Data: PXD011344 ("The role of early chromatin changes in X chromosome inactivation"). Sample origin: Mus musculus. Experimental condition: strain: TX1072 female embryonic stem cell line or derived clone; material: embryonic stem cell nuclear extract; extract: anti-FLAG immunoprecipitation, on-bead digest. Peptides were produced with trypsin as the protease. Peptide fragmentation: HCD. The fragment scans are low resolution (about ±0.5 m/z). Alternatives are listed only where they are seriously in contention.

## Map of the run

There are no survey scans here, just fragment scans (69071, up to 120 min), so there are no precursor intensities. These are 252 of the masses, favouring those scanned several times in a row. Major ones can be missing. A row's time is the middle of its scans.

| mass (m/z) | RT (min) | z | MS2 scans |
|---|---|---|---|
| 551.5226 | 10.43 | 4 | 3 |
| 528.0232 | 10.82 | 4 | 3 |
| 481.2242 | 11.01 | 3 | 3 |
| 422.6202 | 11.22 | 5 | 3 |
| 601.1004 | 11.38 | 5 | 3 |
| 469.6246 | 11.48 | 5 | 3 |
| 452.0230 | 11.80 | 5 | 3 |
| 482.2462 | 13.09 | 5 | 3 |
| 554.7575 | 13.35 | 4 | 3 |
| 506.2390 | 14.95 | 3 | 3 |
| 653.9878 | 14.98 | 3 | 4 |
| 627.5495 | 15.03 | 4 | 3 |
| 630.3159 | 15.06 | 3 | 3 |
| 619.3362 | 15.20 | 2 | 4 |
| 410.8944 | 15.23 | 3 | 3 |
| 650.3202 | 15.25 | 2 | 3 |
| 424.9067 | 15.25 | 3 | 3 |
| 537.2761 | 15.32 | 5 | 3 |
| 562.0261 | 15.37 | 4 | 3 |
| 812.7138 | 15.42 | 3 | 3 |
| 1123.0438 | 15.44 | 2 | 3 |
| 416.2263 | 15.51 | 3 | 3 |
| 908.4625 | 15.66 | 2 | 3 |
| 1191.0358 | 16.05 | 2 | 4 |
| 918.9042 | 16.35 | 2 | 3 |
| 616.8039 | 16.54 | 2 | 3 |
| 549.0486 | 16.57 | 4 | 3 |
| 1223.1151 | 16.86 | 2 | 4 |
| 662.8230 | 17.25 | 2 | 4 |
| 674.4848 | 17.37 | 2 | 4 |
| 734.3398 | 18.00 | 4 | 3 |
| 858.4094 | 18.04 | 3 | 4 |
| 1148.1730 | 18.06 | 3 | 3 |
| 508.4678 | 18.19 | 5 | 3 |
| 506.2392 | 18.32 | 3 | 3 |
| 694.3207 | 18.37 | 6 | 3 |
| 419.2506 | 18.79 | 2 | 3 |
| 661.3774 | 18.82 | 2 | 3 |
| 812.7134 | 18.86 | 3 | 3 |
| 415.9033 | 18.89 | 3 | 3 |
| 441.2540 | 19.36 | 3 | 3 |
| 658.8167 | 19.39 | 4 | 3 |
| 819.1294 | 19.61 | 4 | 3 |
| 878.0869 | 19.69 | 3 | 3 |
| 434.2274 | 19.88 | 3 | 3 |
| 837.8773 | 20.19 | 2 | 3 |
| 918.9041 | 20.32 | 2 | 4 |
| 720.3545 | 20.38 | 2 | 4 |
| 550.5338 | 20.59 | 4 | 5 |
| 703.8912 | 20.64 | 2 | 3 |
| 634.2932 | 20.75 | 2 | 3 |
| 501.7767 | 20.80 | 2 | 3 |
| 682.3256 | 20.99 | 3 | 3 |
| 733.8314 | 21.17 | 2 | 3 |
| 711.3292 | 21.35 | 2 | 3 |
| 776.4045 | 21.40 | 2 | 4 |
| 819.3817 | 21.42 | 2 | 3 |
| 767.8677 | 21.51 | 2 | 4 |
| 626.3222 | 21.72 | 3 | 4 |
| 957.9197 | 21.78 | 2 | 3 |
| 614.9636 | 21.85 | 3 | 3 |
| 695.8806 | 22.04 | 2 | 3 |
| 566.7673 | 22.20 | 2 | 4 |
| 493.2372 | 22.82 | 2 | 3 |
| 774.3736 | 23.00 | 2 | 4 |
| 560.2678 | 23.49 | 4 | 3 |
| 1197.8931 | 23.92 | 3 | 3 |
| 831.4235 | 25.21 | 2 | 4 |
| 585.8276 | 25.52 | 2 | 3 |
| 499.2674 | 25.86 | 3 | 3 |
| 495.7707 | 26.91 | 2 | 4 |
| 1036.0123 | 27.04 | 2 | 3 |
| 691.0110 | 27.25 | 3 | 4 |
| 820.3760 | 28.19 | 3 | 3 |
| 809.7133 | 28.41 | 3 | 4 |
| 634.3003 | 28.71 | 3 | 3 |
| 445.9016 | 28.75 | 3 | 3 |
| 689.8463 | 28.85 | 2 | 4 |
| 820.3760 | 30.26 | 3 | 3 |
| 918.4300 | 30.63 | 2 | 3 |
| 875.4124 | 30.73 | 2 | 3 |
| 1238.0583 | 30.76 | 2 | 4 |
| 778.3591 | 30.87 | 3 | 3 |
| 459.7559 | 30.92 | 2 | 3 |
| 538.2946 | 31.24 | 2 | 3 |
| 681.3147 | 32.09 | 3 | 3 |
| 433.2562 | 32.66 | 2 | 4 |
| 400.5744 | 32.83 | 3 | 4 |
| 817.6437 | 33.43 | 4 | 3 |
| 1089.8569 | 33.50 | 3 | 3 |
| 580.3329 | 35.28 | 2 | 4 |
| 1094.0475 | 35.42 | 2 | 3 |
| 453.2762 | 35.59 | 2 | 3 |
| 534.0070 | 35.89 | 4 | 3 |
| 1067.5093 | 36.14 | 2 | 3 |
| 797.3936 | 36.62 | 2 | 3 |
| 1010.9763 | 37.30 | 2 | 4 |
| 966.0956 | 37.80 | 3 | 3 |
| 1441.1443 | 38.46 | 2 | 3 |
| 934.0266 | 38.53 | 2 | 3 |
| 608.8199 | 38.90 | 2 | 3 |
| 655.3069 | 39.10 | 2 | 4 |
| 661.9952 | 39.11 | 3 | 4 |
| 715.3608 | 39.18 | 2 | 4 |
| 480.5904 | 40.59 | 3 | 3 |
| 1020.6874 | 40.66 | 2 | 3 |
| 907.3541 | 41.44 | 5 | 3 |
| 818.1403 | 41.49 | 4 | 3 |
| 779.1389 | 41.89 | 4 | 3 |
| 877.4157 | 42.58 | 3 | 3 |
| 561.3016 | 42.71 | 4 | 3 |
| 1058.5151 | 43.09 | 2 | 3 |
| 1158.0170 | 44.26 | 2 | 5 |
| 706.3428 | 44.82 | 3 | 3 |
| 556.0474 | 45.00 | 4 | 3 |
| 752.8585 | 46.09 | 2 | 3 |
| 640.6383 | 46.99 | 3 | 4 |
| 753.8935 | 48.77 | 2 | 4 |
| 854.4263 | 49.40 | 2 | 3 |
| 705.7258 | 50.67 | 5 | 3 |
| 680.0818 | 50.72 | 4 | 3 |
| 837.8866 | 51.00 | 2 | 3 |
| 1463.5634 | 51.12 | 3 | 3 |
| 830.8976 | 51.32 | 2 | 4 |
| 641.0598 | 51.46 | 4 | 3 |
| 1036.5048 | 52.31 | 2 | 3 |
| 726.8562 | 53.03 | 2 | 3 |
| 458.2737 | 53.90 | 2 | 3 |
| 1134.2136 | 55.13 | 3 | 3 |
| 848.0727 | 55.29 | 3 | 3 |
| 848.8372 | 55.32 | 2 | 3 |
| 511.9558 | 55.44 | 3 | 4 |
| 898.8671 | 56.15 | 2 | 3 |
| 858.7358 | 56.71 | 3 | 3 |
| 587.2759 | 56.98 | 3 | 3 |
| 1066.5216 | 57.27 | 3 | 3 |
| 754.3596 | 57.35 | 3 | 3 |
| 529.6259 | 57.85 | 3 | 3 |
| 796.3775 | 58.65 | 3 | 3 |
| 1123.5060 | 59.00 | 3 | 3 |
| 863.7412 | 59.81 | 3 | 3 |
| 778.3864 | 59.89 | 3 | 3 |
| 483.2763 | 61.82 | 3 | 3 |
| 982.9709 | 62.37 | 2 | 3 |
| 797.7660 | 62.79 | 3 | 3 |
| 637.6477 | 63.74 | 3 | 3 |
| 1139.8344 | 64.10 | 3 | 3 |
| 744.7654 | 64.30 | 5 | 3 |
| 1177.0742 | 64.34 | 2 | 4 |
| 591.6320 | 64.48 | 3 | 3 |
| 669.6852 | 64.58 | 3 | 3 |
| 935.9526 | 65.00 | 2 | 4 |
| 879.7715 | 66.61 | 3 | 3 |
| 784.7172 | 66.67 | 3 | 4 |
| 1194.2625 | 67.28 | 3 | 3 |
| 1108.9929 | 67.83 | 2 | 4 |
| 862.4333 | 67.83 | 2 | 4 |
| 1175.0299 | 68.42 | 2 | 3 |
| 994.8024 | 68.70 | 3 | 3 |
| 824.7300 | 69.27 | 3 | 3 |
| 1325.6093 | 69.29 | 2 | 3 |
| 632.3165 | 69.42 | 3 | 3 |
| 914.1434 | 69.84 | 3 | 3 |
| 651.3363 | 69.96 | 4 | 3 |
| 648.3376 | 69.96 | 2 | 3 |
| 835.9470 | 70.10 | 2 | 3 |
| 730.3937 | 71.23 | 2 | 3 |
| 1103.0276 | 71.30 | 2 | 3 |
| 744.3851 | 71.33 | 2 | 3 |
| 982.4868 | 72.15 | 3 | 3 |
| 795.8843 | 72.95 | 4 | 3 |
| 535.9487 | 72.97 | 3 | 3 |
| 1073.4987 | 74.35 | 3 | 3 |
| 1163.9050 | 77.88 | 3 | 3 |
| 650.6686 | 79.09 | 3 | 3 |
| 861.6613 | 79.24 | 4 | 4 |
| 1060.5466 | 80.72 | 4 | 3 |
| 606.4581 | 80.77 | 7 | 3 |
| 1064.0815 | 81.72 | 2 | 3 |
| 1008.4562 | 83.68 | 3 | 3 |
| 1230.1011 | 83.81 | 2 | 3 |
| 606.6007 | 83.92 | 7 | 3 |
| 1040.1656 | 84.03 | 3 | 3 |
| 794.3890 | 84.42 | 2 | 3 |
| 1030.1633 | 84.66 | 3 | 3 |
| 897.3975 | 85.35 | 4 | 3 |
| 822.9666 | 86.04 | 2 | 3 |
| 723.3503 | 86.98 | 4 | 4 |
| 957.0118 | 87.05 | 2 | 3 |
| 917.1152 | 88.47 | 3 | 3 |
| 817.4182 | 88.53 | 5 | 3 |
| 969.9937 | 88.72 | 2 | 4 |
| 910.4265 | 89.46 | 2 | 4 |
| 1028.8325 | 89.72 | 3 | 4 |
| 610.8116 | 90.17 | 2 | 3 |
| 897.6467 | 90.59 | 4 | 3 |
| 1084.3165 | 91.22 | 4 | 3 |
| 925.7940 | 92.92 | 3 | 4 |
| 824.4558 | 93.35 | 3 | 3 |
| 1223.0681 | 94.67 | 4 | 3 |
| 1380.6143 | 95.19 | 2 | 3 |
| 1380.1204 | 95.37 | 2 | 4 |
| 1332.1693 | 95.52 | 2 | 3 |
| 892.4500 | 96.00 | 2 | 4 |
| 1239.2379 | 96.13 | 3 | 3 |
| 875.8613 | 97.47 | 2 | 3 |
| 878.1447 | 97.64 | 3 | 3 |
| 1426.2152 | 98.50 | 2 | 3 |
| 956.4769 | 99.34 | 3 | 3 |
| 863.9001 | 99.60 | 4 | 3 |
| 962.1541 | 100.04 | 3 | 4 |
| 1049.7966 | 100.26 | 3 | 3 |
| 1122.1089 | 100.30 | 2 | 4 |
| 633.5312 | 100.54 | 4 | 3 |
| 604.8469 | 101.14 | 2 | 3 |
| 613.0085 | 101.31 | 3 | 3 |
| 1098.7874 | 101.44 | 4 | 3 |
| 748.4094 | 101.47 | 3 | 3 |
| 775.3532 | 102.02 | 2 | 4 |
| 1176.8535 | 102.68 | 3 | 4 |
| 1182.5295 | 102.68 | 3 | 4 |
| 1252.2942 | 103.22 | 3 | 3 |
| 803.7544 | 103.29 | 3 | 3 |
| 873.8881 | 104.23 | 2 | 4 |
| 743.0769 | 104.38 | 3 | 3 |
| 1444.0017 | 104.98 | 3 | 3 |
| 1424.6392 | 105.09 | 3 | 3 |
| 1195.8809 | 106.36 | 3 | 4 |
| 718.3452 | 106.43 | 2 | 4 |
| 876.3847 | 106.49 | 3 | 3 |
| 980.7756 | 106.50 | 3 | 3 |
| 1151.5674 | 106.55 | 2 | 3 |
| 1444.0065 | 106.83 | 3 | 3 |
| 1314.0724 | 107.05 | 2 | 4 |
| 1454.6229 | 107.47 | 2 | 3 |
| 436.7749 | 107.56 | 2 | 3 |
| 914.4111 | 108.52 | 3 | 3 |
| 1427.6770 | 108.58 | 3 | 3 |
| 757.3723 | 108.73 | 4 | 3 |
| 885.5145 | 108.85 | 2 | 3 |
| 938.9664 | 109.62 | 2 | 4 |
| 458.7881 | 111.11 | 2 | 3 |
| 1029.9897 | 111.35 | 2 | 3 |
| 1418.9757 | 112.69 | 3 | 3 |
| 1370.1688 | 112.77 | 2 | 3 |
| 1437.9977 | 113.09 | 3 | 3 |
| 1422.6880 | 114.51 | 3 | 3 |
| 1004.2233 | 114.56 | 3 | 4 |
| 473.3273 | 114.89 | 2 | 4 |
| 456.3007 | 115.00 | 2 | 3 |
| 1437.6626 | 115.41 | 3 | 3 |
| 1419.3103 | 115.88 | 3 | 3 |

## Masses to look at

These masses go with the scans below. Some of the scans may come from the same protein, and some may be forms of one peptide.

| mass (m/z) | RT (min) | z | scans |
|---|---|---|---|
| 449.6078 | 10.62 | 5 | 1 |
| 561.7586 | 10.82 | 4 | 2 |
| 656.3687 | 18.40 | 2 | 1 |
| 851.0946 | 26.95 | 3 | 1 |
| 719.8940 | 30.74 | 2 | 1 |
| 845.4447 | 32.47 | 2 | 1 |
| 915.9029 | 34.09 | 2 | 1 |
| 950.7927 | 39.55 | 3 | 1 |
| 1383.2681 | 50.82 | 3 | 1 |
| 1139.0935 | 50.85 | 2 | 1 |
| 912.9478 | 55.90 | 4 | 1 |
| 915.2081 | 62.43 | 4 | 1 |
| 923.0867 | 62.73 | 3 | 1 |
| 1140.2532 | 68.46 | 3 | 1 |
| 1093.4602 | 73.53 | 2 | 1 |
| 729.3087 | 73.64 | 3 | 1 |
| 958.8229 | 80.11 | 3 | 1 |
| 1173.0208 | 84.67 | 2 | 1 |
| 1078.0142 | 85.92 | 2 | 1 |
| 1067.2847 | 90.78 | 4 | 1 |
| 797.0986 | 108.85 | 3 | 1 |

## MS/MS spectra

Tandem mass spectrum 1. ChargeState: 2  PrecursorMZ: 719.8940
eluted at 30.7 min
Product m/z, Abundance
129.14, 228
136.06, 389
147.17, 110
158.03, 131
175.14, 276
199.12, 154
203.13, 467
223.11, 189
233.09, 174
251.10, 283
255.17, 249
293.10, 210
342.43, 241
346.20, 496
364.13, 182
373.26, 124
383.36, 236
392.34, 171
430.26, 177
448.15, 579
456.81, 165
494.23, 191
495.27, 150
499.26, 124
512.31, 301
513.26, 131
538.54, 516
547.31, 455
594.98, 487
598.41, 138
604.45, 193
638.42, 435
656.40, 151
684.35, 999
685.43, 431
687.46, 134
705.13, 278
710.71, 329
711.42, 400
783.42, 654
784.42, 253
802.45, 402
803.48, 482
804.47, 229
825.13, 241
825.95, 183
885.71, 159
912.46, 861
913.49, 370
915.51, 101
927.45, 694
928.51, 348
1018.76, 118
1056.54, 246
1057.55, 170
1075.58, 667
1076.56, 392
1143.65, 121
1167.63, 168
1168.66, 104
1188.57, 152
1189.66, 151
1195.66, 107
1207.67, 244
Match: LLREPPTSWSPR, fairly high
Assigned peaks: y1-NH3 at 158.03, y1 at 175.14, a2 at 199.12, y2-NH3 at 255.17, b3 at 383.36, b4-H2O at 494.23, b4 at 512.31, b4 isotope at 513.26, parent-H2O++ at 710.71, y8 at 927.45, y8 isotope at 928.51, y9 at 1056.54, y9 isotope at 1057.55, b10 at 1167.63, b10 isotope at 1168.66, y10-NH3 at 1195.66

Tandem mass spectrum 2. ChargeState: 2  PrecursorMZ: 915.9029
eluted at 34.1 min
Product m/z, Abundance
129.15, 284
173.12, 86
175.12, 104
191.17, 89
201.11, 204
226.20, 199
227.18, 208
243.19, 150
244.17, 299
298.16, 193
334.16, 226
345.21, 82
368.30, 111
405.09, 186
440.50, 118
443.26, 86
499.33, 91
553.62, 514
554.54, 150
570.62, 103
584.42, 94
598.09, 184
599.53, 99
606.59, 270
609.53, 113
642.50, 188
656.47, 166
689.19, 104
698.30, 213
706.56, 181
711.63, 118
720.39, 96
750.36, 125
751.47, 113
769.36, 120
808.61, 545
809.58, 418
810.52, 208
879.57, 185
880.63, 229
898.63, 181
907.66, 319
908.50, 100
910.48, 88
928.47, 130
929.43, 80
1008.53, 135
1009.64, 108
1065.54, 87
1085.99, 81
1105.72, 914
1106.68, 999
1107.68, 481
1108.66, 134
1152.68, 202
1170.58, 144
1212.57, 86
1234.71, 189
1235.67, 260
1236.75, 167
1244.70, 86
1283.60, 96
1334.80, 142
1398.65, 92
Match: SMDVDLNQAHMEDTPK, high
Assigned peaks: y1-H2O at 129.15, a2 at 191.17, b2-H2O at 201.11, y2-H2O at 226.20, y2-NH3 at 227.18, y2 at 244.17, b3 at 334.16, y3 at 345.21, a4 at 405.09, y4-NH3 at 443.26, y11++ at 642.50, y6 at 720.39, y8-H2O at 910.48, y8 at 928.47, y8 isotope at 929.43, y10 at 1170.58, y11 at 1283.60, y12 at 1398.65

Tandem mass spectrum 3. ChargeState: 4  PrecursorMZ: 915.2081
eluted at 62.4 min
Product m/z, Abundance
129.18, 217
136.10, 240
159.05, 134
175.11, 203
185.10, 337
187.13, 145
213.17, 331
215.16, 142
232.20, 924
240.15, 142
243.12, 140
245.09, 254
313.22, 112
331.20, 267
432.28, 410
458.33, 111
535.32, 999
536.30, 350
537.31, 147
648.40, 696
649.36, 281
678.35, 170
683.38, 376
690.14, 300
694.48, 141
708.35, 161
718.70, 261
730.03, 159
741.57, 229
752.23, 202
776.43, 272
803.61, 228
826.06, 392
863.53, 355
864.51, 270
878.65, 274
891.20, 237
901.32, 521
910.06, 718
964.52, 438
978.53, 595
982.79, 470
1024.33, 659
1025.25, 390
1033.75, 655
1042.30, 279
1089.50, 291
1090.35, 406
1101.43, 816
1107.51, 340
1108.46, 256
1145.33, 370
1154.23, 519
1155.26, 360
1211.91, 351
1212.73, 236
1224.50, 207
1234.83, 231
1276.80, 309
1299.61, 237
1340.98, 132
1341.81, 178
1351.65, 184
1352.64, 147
Match: VLSGTIHAGQPVKVLGENYTLEDEEDSQICTVGR, high
Assigned peaks: Imm-Y at 136.10, y1 at 175.11, a2 at 185.10, b2 at 213.17, y2-NH3 at 215.16, y2 at 232.20, y3-H2O at 313.22, y3 at 331.20, y4 at 432.28, b5 at 458.33, y5 at 535.32, y5 isotope at 536.30, y6 at 648.40, y6 isotope at 649.36, b14++ at 694.48, b7 at 708.35, y7 at 776.43, y8 at 863.53, b18++ at 901.32, b10 at 964.52, y9 at 978.53, b19++ at 982.79, y10-H2O or b21++ at 1089.50, y30+++ at 1101.43, y10 at 1107.51, y10 isotope at 1108.46, b22-H2O++ at 1145.33, b22++ at 1154.23, b23++ at 1211.91, y23++ at 1299.61, b25++ at 1340.98, y12 at 1351.65, y12 isotope at 1352.64

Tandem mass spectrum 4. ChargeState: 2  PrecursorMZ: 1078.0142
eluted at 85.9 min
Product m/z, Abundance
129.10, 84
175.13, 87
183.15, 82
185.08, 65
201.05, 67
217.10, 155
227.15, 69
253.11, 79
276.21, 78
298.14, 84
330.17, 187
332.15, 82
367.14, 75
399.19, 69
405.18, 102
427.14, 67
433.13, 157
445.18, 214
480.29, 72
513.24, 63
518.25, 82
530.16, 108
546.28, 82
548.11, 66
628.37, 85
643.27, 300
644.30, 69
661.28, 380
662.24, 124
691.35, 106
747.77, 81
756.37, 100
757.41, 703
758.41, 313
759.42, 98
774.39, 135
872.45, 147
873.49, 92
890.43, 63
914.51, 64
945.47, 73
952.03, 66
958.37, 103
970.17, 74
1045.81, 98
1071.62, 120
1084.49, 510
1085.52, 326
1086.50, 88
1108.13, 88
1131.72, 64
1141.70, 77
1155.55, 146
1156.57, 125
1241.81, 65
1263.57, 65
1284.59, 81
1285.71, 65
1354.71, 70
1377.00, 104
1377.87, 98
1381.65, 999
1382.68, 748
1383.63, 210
Match: SELCLDLPEAPDDPAALETR, high
Assigned peaks: y1 at 175.13, b2 at 217.10, y2 at 276.21, b3 at 330.17, y3 at 405.18, b4 at 433.13, y4 at 518.25, b5 at 546.28, b6-H2O or y12++ at 643.27, b6 at 661.28, b6 isotope at 662.24, y13++ at 691.35, b7-H2O at 756.37, y7 at 757.41, y7 isotope at 758.41, b7 at 774.39, y8 at 872.45, y8 isotope at 873.49, y18++ at 970.17, b10 at 1071.62, y10 at 1084.49, y10 isotope at 1085.52, y11 at 1155.55, y11 isotope at 1156.57, y12 at 1284.59, y12 isotope at 1285.71, y13 at 1381.65, y13 isotope at 1382.68

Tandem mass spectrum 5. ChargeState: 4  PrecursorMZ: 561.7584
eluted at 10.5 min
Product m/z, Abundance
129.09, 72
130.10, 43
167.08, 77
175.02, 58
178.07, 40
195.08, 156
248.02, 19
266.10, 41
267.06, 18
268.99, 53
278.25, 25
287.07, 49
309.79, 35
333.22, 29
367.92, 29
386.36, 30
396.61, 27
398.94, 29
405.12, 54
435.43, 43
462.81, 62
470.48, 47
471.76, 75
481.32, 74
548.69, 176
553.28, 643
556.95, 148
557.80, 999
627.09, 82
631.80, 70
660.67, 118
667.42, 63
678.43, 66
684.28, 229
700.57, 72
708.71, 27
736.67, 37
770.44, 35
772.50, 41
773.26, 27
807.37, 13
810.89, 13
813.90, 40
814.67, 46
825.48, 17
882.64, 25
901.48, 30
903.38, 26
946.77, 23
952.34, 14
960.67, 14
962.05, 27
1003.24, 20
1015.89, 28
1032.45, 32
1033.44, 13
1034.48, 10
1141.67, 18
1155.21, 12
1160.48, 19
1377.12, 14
Match: GHASGAHSNQHQMKEHSSWK, high
Assigned peaks: y1-H2O at 129.09, b2 at 195.08, b3 at 266.10, b7++ at 309.79, y2 at 333.22, b6 at 481.32, y17+++ at 660.67, y18+++ at 684.28, b14++ at 736.67, y12++ at 770.44, y13++ at 813.90, y14++ at 882.64, y7 at 901.48, y16++ at 946.77, y8 at 1032.45, y8 isotope at 1033.44

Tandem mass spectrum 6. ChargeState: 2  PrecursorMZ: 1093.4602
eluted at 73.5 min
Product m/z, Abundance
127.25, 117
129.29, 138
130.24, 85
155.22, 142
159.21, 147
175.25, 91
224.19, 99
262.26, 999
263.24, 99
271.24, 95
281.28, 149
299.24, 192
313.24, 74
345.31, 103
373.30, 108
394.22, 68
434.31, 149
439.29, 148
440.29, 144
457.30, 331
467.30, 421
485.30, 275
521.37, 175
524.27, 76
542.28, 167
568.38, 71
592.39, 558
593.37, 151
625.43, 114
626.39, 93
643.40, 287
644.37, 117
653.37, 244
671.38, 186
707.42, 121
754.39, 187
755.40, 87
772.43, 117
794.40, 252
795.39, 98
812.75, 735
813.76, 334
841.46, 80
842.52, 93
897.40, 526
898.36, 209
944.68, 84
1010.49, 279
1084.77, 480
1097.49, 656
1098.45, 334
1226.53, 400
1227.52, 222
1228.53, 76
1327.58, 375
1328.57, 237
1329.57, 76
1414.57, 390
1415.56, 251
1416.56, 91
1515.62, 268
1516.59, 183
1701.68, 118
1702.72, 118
Match: GPGSWWTSTESLCSDASGDSR, high
Assigned peaks: a2 at 127.25, b2 at 155.22, Imm-W at 159.21, y1 at 175.25, y2 at 262.26, a4 at 271.24, b4-H2O at 281.28, b4 at 299.24, y4 at 434.31, a5 at 457.30, b5-H2O at 467.30, b5 at 485.30, y5 at 521.37, y6 at 592.39, y6 isotope at 593.37, a6 at 643.40, b6-H2O at 653.37, b6 at 671.38, y7 at 707.42, b7-H2O at 754.39, b7-H2O isotope at 755.40, b7 at 772.43, y8 at 794.40, y8 isotope at 795.39, b8-H2O at 841.46, y9 at 897.40, y9 isotope at 898.36, y17++ at 944.68, y10 at 1010.49, parent-H2O++ at 1084.77, y11 at 1097.49, y11 isotope at 1098.45, y12 at 1226.53, y12 isotope at 1227.52, y13 at 1327.58, y13 isotope at 1328.57, y14 at 1414.57, y14 isotope at 1415.56, y15 at 1515.62, y15 isotope at 1516.59, y16 at 1701.68, y16 isotope at 1702.72

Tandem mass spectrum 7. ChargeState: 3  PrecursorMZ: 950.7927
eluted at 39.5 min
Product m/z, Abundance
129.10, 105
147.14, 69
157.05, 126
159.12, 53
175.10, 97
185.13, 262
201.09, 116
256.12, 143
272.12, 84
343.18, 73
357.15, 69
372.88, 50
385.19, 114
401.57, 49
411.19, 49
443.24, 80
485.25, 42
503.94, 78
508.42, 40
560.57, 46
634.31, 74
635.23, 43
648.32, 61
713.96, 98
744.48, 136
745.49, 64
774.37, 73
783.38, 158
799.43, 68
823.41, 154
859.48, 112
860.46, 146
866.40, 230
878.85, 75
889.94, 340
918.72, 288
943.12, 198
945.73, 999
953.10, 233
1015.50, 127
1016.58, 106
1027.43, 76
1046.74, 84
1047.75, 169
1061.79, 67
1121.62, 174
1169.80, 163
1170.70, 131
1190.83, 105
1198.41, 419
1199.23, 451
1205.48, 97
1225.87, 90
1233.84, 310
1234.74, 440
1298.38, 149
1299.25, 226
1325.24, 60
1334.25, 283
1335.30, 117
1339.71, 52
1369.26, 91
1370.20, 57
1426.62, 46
Match: LAAEAGNMTRPPTDASFNFDANKQQR, high
Assigned peaks: a2 or y1-H2O at 157.05, y1 at 175.10, b2 at 185.13, b3 at 256.12, a4 at 357.15, y6++ at 372.88, b4 at 385.19, a6 at 485.25, y8++ at 503.94, y10++ at 634.31, y6 at 744.48, y6 isotope at 745.49, b16-H2O++ at 783.38, y7 or b9 at 859.48, b17++ at 866.40, y16++ at 918.72, b10 at 1015.50, y20++ at 1169.80, y21++ at 1198.41, y22++ at 1233.84, y23++ at 1298.38, y25++ at 1369.26

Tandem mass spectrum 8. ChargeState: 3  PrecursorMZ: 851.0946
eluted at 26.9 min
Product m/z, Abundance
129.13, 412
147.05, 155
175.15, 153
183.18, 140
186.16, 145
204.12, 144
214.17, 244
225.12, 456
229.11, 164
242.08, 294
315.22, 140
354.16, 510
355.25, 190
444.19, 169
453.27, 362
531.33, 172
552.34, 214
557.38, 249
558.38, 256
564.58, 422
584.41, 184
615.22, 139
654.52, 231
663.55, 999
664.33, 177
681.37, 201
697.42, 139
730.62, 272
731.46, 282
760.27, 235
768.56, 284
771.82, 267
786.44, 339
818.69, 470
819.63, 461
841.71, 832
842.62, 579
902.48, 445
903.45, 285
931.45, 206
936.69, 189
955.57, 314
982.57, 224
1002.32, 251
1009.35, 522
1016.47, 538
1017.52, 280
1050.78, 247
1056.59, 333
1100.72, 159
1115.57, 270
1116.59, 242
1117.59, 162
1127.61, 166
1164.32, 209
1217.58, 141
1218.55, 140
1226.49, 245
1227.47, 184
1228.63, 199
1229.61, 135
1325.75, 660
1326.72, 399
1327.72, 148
Match: SHEVVETMCPLPTATTGNVHTAKK, high
Assigned peaks: y1-H2O at 129.13, y1 at 147.05, b2 at 225.12, b3 at 354.16, b4 at 453.27, b5 at 552.34, b10++ at 557.38, y11++ at 564.58, y5 at 584.41, y12++ at 615.22, y13-H2O++ at 654.52, y13++ at 663.55, b6 at 681.37, y15++ at 768.56, y9 at 955.57, b9 at 1016.47, b9 isotope at 1017.52, y10 at 1056.59, y11 at 1127.61, y22++ at 1164.32, b11 at 1226.49, b11 isotope at 1227.47, y12 at 1228.63, y12 isotope at 1229.61, y13 at 1325.75, y13 isotope at 1326.72

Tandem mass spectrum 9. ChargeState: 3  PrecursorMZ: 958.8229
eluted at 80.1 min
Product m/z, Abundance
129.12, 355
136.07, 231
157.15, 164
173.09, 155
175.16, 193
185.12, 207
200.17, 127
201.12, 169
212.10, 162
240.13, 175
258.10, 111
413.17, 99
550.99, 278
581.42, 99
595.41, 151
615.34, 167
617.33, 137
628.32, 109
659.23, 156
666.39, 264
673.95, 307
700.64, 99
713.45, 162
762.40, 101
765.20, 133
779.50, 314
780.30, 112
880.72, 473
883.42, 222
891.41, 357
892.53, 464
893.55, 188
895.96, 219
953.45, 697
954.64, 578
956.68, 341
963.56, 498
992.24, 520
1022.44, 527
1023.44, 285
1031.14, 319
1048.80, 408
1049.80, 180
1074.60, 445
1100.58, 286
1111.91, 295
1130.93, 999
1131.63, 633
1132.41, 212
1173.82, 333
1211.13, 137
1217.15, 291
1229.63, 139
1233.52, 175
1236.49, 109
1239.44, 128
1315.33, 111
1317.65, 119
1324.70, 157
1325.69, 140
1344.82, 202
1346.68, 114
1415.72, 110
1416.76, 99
Match: RLQYSQDMPNLLADEHALIASYVAR, high
Assigned peaks: a1 at 129.12, Imm-Y at 136.07, y1-H2O at 157.15, y3++ at 173.09, y1 at 175.16, y10++ at 550.99, y5 at 595.41, y11++ at 615.34, b10++ at 617.33, y6 at 666.39, b11++ at 673.95, y19+++ at 700.64, y7-NH3 at 762.40, y14++ at 765.20, y7 at 779.50, y7 isotope at 780.30, b7 at 891.41, y8 at 892.53, y8 isotope at 893.55, b16++ at 956.68, y9 at 963.56, b17++ at 992.24, b8 at 1022.44, b8 isotope at 1023.44, b18++ at 1048.80, y10 at 1100.58, b20-H2O++ at 1131.63, y11 at 1229.63, b10 at 1233.52, y22++ at 1239.44, b23++ at 1315.33, y12 at 1344.82, b11 at 1346.68, y13 at 1415.72, y13 isotope at 1416.76

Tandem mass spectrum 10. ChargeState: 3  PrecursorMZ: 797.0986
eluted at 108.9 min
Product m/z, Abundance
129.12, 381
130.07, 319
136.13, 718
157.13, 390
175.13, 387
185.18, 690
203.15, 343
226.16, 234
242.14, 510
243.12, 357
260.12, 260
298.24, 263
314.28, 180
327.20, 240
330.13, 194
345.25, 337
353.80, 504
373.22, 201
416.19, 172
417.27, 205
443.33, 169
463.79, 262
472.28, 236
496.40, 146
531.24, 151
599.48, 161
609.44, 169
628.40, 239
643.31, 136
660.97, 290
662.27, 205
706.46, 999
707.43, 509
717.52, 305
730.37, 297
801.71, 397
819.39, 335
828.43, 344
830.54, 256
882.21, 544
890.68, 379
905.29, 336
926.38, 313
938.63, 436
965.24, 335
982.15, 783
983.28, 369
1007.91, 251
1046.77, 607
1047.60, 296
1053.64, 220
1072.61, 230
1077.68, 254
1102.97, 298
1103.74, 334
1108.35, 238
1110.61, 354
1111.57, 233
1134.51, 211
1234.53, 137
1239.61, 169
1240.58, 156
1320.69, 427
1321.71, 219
Match: LALESICLLLGESTTDWKQIR, high
Assigned peaks: a2 or y1-H2O at 157.13, y1 at 175.13, b2 at 185.18, b3 at 298.24, b6++ at 314.28, y3 at 416.19, b5-H2O at 496.40, a6 at 599.48, b6-H2O at 609.44, b12++ at 628.40, y11++ at 660.97, y12++ at 717.52, y5 or b7 at 730.37, y14++ or b16++ at 830.54, y15++ at 882.21, y16++ at 938.63, y17++ at 982.15, y18++ at 1046.77, y19++ at 1102.97, b20++ at 1108.35, y9 at 1134.51, y11 at 1320.69, y11 isotope at 1321.71

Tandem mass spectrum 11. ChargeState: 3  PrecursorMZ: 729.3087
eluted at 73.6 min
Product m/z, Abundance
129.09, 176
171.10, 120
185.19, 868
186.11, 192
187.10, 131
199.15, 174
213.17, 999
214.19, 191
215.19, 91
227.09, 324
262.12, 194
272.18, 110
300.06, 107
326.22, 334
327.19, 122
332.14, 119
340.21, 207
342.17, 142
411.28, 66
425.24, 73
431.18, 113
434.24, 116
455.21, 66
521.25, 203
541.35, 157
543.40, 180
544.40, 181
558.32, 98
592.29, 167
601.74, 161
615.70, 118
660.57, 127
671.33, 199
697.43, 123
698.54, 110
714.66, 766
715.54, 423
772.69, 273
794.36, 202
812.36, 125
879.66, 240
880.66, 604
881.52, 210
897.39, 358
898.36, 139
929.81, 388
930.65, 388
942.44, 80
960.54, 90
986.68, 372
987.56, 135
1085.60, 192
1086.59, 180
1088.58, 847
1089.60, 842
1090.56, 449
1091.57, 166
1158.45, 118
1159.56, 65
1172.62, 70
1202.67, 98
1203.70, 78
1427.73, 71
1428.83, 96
The same neutral mass as scan 6, at another charge and at about the same time. Recurring here: that scan's b6, y2, y4, y5, y6, y8 and y9.
Match: GPGSWWTSTESLCSDASGDSR, high
Assigned peaks: y2 at 262.12, y4 at 434.24, y5 at 521.25, y6 at 592.29, b6 at 671.33, y8 at 794.36, y9 at 897.39, y9 isotope at 898.36, b9-H2O at 942.44, b9 at 960.54

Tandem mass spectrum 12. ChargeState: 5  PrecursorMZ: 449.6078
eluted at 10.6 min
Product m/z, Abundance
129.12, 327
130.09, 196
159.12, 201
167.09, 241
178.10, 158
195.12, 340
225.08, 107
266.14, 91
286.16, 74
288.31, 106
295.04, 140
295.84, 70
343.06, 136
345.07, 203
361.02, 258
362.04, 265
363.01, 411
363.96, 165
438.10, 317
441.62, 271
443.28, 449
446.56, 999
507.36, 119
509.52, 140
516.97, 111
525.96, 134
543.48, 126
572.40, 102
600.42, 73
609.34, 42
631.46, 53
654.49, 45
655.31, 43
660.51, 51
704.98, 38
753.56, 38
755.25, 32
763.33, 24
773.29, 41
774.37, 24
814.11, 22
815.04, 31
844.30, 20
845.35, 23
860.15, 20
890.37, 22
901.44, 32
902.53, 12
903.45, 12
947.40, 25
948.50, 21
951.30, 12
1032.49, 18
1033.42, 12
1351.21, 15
The same neutral mass as scan 5, at another charge and at about the same time. The peaks in common include scan 5's b2, b3, y7, y8, y13++ and y17+++.
Match: GHASGAHSNQHQMKEHSSWK, high
Assigned peaks: y1-H2O at 129.12, Imm-W at 159.12, a2 or y2++ at 167.09, b2-NH3 at 178.10, b2 at 195.12, b3 at 266.14, y4 at 507.36, y8++ at 516.97, b7-H2O at 600.42, y16+++ at 631.46, y17+++ at 660.51, y6-H2O at 755.25, y6 at 773.29, y6 isotope at 774.37, y13++ at 814.11, y7 at 901.44, y7 isotope at 902.53, b10 at 947.40, y8 at 1032.49, y8 isotope at 1033.42

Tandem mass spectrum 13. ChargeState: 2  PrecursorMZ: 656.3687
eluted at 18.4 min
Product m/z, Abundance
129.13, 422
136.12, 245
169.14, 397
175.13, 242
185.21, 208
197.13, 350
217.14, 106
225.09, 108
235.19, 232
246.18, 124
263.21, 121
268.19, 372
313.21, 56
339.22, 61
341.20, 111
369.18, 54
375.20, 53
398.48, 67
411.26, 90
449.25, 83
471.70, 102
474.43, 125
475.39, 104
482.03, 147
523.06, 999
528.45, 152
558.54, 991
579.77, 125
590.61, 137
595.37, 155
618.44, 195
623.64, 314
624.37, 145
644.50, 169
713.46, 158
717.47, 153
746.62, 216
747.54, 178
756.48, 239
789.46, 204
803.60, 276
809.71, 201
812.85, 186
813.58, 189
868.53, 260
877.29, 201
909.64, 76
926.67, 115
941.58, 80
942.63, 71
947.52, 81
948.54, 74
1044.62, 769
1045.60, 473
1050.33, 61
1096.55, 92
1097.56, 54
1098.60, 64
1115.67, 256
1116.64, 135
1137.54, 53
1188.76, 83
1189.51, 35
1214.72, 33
Match: PVAPSAGHLAHVR, high
Assigned peaks: a2 at 169.14, y1 at 175.13, b2 at 197.13, b3 at 268.19, y3 at 411.26, y9++ at 474.43, y10++ at 523.06, y11++ at 558.54, y5 at 595.37, b8 at 717.47, y7 at 789.46, y9 at 947.52, y10 at 1044.62, y10 isotope at 1045.60, y11-NH3 at 1098.60, y11 at 1115.67, y11 isotope at 1116.64, b12 at 1137.54, y12 at 1214.72

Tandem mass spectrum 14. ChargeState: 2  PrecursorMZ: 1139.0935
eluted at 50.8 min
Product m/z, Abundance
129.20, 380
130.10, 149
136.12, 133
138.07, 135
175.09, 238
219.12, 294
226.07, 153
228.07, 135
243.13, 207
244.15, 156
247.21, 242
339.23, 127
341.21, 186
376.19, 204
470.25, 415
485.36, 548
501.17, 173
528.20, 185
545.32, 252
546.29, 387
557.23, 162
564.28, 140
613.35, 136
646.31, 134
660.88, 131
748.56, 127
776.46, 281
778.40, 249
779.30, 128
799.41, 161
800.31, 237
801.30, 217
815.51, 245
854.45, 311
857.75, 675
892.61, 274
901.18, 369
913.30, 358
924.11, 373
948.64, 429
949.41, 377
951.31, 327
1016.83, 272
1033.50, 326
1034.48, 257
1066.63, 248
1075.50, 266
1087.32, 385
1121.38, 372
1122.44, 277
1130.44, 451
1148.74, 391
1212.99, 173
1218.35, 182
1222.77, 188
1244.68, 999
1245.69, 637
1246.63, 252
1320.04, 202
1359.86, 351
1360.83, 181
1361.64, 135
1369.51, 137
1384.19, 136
Match: FVETSPSGLDPNASVYQPLKK, high
Assigned peaks: y1-H2O at 129.20, Imm-Y at 136.12, a2 at 219.12, b2 at 247.21, b3 at 376.19, y4 at 485.36, b5-H2O at 546.29, b5 at 564.28, y5 at 613.35, b7 at 748.56, y6 at 776.46, y16++ at 857.75, y17++ at 901.18, y18++ at 951.31, b10 or y9 at 1033.50, y11 at 1244.68, y11 isotope at 1245.69, y12 at 1359.86, y12 isotope at 1360.83

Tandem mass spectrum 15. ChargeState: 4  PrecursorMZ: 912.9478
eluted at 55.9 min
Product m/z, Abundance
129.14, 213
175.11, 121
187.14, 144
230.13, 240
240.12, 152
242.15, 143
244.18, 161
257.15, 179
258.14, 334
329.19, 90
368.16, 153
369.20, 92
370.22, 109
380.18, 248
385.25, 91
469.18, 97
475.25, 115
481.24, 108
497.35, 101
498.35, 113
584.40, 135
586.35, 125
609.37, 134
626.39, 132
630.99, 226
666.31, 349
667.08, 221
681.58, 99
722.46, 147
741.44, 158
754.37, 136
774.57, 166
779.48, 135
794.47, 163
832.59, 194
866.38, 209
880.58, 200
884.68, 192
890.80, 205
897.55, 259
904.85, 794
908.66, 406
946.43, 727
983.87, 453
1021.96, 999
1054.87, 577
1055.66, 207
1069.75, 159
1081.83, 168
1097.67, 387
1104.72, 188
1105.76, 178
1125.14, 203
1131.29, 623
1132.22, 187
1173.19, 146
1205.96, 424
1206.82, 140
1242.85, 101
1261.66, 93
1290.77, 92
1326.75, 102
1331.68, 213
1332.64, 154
Match: AWTQVLLGQAEDKAEVDMDTDAPQVSHKPGGEPK as its M+1 isotope, fairly high
Assigned peaks: y1-H2O at 129.14, y3++ at 187.14, a2 at 230.13, b2-H2O at 240.12, y2 at 244.18, b2 at 258.14, y6 at 584.40, b5 at 586.35, y13++ at 666.31, y15++ at 774.57, y22+++ at 779.48, b7-H2O at 794.47, y25+++ at 884.68, y17++ at 897.55, y27+++ at 946.43, y28+++ at 983.87, y30+++ or b29+++ at 1054.87, y31+++ at 1097.67, y21++ at 1104.72, y32+++ at 1131.29, y24++ at 1290.77, y13 at 1331.68, y13 isotope at 1332.64

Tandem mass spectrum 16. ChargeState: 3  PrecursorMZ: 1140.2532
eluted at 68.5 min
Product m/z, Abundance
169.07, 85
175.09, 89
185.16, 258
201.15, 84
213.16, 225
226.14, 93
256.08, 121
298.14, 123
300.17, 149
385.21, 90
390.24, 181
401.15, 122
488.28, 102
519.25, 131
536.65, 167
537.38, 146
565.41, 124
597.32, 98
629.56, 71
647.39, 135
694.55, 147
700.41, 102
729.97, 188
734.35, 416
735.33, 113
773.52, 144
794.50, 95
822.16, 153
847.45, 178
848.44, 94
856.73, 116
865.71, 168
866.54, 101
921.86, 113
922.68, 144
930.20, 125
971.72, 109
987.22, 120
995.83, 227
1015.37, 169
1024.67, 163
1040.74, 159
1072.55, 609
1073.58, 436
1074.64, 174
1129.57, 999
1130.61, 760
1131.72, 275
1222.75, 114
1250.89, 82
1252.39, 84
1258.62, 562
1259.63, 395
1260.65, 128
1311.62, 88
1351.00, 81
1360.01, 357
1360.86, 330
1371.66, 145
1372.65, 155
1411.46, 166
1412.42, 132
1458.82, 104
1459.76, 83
Match: VLSPAECPQLRPPGAAVATTSLEGPQLSQESQR as its M+1 isotope, fairly high
Assigned peaks: y1 at 175.09, a2 at 185.16, b2 at 213.16, b3 at 300.17, y3 at 390.24, y8++ at 488.28, y4 at 519.25, y10++ at 565.41, b6 at 597.32, y5 at 647.39, b7 at 700.41, y13++ at 729.97, y6 at 734.35, y6 isotope at 735.33, b16++ at 794.50, y7 at 847.45, y7 isotope at 848.44, b19++ at 930.20, b20-H2O++ at 971.72, y19++ at 987.22, y9 at 1072.55, y9 isotope at 1073.58, y10 at 1129.57, y10 isotope at 1130.61, y11 at 1258.62, y11 isotope at 1259.63, y25++ at 1311.62, y26++ at 1360.01, y12 at 1371.66, y12 isotope at 1372.65, y27++ at 1411.46, y13 at 1458.82, y13 isotope at 1459.76

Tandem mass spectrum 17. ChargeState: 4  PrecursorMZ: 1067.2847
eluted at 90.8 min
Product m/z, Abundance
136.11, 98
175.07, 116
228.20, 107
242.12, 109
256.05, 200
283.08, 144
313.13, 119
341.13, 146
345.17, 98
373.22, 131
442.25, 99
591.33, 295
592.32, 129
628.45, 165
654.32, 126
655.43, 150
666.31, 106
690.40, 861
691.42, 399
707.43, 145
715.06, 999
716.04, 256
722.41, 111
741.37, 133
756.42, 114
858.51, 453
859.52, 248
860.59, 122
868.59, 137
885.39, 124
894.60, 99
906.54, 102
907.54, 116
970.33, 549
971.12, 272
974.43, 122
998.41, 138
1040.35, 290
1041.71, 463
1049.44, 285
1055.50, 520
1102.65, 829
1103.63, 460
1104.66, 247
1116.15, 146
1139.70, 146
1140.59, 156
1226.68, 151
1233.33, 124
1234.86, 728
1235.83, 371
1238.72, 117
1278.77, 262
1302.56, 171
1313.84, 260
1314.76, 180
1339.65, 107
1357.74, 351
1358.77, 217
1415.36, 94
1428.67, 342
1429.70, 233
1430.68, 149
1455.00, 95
Match: (carb)-AQVLHVPAPFPGTPGQASPAAFPSKEPDPPYSVETPYGYR, very low
Assigned peaks: Imm-Y at 136.11, y1 at 175.07, b4++ at 228.20, y5 at 655.43, y11++ at 666.31, y12++ at 715.06, y6 at 756.42, y7 at 885.39, y27+++ at 970.33, y18++ at 1041.71, y30+++ at 1055.50, y22++ at 1234.86, y24++ or b26++ at 1313.84, y12 at 1428.67, y12 isotope at 1429.70, y27++ at 1455.00

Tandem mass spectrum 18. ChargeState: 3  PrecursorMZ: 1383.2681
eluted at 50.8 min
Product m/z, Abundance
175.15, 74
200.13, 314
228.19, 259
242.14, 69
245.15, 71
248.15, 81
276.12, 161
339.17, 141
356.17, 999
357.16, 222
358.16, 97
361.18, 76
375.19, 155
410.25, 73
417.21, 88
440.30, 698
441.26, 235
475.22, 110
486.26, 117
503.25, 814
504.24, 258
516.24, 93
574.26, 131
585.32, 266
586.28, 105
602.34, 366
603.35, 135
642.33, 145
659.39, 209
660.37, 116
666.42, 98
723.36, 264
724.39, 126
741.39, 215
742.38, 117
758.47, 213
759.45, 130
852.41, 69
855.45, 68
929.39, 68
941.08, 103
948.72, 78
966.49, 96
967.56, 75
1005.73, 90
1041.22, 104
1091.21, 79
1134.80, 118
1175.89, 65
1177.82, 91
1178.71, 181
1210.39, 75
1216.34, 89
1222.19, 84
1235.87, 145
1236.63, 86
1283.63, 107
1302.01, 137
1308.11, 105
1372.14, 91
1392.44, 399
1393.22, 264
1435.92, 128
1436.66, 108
Match: NLQFVGVNGGYESPSEDSSTAENSEHESTENEGPEPPAR, high
Assigned peaks: y1 at 175.15, a2 at 200.13, b2 at 228.19, b3-NH3 at 339.17, b3 at 356.17, b3 isotope at 357.16, y4 at 440.30, y4 isotope at 441.26, b4-NH3 at 486.26, b4 at 503.25, b4 isotope at 504.24, b5-NH3 at 585.32, b5-NH3 isotope at 586.28, b5 at 602.34, b5 isotope at 603.35, b6-NH3 or y12++ at 642.33, b6 at 659.39, b6 isotope at 660.37, y6 at 666.42, y7 at 723.36, y7 isotope at 724.39, b7-NH3 at 741.39, b7-NH3 isotope at 742.38, b7 at 758.47, b7 isotope at 759.45, y8 at 852.41, b8-NH3 at 855.45, b9 at 929.39, y9 at 966.49, y9 isotope at 967.56, y20++ at 1091.21, y23++ or b24++ at 1235.87, y12 at 1283.63, y26++ at 1392.44, y27++ at 1435.92

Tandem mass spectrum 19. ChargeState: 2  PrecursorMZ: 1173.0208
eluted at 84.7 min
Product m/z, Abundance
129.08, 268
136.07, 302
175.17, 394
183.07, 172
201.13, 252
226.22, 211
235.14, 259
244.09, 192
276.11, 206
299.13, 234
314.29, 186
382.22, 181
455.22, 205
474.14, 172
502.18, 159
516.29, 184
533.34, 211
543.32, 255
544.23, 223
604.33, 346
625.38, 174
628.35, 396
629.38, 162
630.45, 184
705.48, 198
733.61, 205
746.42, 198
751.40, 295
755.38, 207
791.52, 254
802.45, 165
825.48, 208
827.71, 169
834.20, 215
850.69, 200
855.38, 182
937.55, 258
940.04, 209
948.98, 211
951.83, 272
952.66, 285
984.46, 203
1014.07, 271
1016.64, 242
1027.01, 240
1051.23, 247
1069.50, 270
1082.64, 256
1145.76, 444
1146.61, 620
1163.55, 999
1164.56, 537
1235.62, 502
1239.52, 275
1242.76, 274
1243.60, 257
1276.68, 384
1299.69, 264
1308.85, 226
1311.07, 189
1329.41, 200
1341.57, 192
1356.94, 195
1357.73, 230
Match: YAFNEEEGELPEWFAQEEK, high
Assigned peaks: y1-H2O at 129.08, b2 at 235.14, y2 at 276.11, b3 at 382.22, y4-NH3 at 516.29, y4 at 533.34, y5 at 604.33, b5 at 625.38, y6 at 751.40, a7 at 855.38, y7 at 937.55, b9 at 1069.50, y9 at 1163.55, y10 at 1276.68

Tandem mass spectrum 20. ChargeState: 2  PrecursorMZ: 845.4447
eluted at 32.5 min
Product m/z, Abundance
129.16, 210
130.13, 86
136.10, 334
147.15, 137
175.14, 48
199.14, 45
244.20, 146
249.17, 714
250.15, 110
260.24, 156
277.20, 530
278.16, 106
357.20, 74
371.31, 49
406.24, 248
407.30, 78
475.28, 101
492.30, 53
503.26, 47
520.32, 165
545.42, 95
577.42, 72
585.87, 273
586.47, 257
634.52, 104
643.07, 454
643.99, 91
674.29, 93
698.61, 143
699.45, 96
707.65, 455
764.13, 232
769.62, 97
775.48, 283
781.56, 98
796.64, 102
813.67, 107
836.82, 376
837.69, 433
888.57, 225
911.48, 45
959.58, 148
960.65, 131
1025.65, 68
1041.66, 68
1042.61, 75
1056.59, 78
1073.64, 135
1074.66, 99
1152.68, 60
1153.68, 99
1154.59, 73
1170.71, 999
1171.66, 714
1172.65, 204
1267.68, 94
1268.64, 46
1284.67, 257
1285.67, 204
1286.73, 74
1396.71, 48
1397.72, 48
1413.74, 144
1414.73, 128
Match: YLENPNALTERELK, high
Assigned peaks: y1-H2O at 129.16, y1 at 147.15, a2 at 249.17, y2 at 260.24, b2 at 277.20, y3-H2O at 371.31, b3 at 406.24, b3 isotope at 407.30, a4 at 492.30, b4-NH3 at 503.26, b4 at 520.32, y4 at 545.42, y10++ at 585.87, y11++ at 643.07, y5 at 674.29, y12-H2O++ at 698.61, y12++ at 707.65, y13++ at 764.13, y6 at 775.48, parent-H2O++ at 836.82, y7 at 888.57, y8 at 959.58, y9-NH3 at 1056.59, y9 at 1073.64, y9 isotope at 1074.66, y10-H2O at 1152.68, y10-NH3 at 1153.68, y10-NH3 isotope at 1154.59, y10 at 1170.71, y10 isotope at 1171.66, y11-NH3 at 1267.68, y11-NH3 isotope at 1268.64, y11 or b11-NH3 at 1284.67, y12-NH3 at 1396.71, y12-NH3 isotope at 1397.72, y12 at 1413.74, y12 isotope at 1414.73

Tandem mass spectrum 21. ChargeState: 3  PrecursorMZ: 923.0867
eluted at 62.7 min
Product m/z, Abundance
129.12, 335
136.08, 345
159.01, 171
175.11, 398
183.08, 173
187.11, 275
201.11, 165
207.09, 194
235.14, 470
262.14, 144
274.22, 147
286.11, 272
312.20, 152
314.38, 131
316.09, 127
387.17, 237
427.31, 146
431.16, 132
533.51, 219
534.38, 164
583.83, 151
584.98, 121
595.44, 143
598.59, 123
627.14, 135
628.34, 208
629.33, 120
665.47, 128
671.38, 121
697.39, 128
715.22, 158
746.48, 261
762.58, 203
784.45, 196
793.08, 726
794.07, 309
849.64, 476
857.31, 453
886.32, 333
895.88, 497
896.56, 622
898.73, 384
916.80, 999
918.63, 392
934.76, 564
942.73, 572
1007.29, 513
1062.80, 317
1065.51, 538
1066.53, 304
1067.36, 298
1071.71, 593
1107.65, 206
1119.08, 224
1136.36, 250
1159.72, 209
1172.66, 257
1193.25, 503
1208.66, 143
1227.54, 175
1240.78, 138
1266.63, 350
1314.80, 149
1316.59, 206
Match: YAFNEEEGELPEWFAQEEKQHR as its M+1 isotope, high
Assigned peaks: Imm-Y at 136.08, Imm-W at 159.01, y1 at 175.11, a2 at 207.09, b2 at 235.14, y2 at 312.20, y5 at 697.39, y12++ at 793.08, y13++ at 849.64, parent-H2O+++ at 916.80, y15++ at 942.73, y16++ at 1007.29, y17++ at 1071.71, y18++ at 1136.36, y9 at 1172.66, y19++ at 1193.25, y20++ at 1266.63

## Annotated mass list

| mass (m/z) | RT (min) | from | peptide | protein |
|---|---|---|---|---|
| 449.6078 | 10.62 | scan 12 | GHASGAHSNQHQMKEHSSWK | Dtnb |
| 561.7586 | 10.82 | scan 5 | GHASGAHSNQHQMKEHSSWK | Dtnb |
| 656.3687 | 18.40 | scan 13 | PVAPSAGHLAHVR | Kank2 |
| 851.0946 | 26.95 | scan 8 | SHEVVETMCPLPTATTGNVHTAKK | Kank2 |
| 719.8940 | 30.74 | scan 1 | LLREPPTSWSPR | N4bp3 |
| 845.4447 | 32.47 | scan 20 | YLENPNALTERELK | Kank2 |
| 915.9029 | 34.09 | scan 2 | SMDVDLNQAHMEDTPK | Melk |
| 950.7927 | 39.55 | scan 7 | LAAEAGNMTRPPTDASFNFDANKQQR | Dtnb |
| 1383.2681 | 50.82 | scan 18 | NLQFVGVNGGYESPSEDSSTAENSEHESTENEGPEPPAR | Kank2 |
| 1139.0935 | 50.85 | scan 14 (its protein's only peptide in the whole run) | FVETSPSGLDPNASVYQPLKK | Maco1 (rests on one peptide) |
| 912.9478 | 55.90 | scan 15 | AWTQVLLGQAEDKAEVDMDTDAPQVSHKPGGEPK as its M+1 isotope | Dync1h1 |
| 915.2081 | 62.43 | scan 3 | VLSGTIHAGQPVKVLGENYTLEDEEDSQICTVGR | Eftud2 |
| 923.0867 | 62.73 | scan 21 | YAFNEEEGELPEWFAQEEKQHR as its M+1 isotope | Ftsj3 |
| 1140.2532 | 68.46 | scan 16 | VLSPAECPQLRPPGAAVATTSLEGPQLSQESQR as its M+1 isotope | Kank2 |
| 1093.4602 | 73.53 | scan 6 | GPGSWWTSTESLCSDASGDSR | Kank2 |
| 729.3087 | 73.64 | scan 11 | GPGSWWTSTESLCSDASGDSR | Kank2 |
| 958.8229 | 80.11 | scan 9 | RLQYSQDMPNLLADEHALIASYVAR | Dtnb |
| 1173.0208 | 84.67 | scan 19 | YAFNEEEGELPEWFAQEEK | Ftsj3 |
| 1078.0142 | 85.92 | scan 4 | SELCLDLPEAPDDPAALETR | Kank2 |
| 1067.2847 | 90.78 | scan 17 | (carb)-AQVLHVPAPFPGTPGQASPAAFPSKEPDPPYSVETPYGYR (only a guess) | Kank2, if the peptide is right |
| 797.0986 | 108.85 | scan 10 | LALESICLLLGESTTDWKQIR | Dync1h1 |

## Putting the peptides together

- Scans 4, 6, 8, 11, 13, 16, 18 and 20: 7 peptides of KN motif and ankyrin repeat domain-containing protein 2 (Kank2, Q8BX02). These scans cover residues 76-96, 179-191, 248-267, 383-406, 491-562 and 596-609 of its 843 residues. Scan 17 may belong here too.
- Scans 5, 7, 9 and 12: 3 peptides of Dystrobrevin beta (Dtnb, O70585). These scans cover residues 274-293, 360-384 and 412-437 of its 659 residues.
- Scans 10 and 15: 2 peptides of Cytoplasmic dynein 1 heavy chain 1 (Dync1h1, Q9JHU4). These scans cover residues 919-952 and 3317-3337 of its 4644 residues.
- Scans 19 and 21: 2 peptides of pre-rRNA 2'-O-ribose RNA methyltransferase FTSJ3 (Ftsj3, Q9DBE9). These scans cover residues 683-704 of its 838 residues.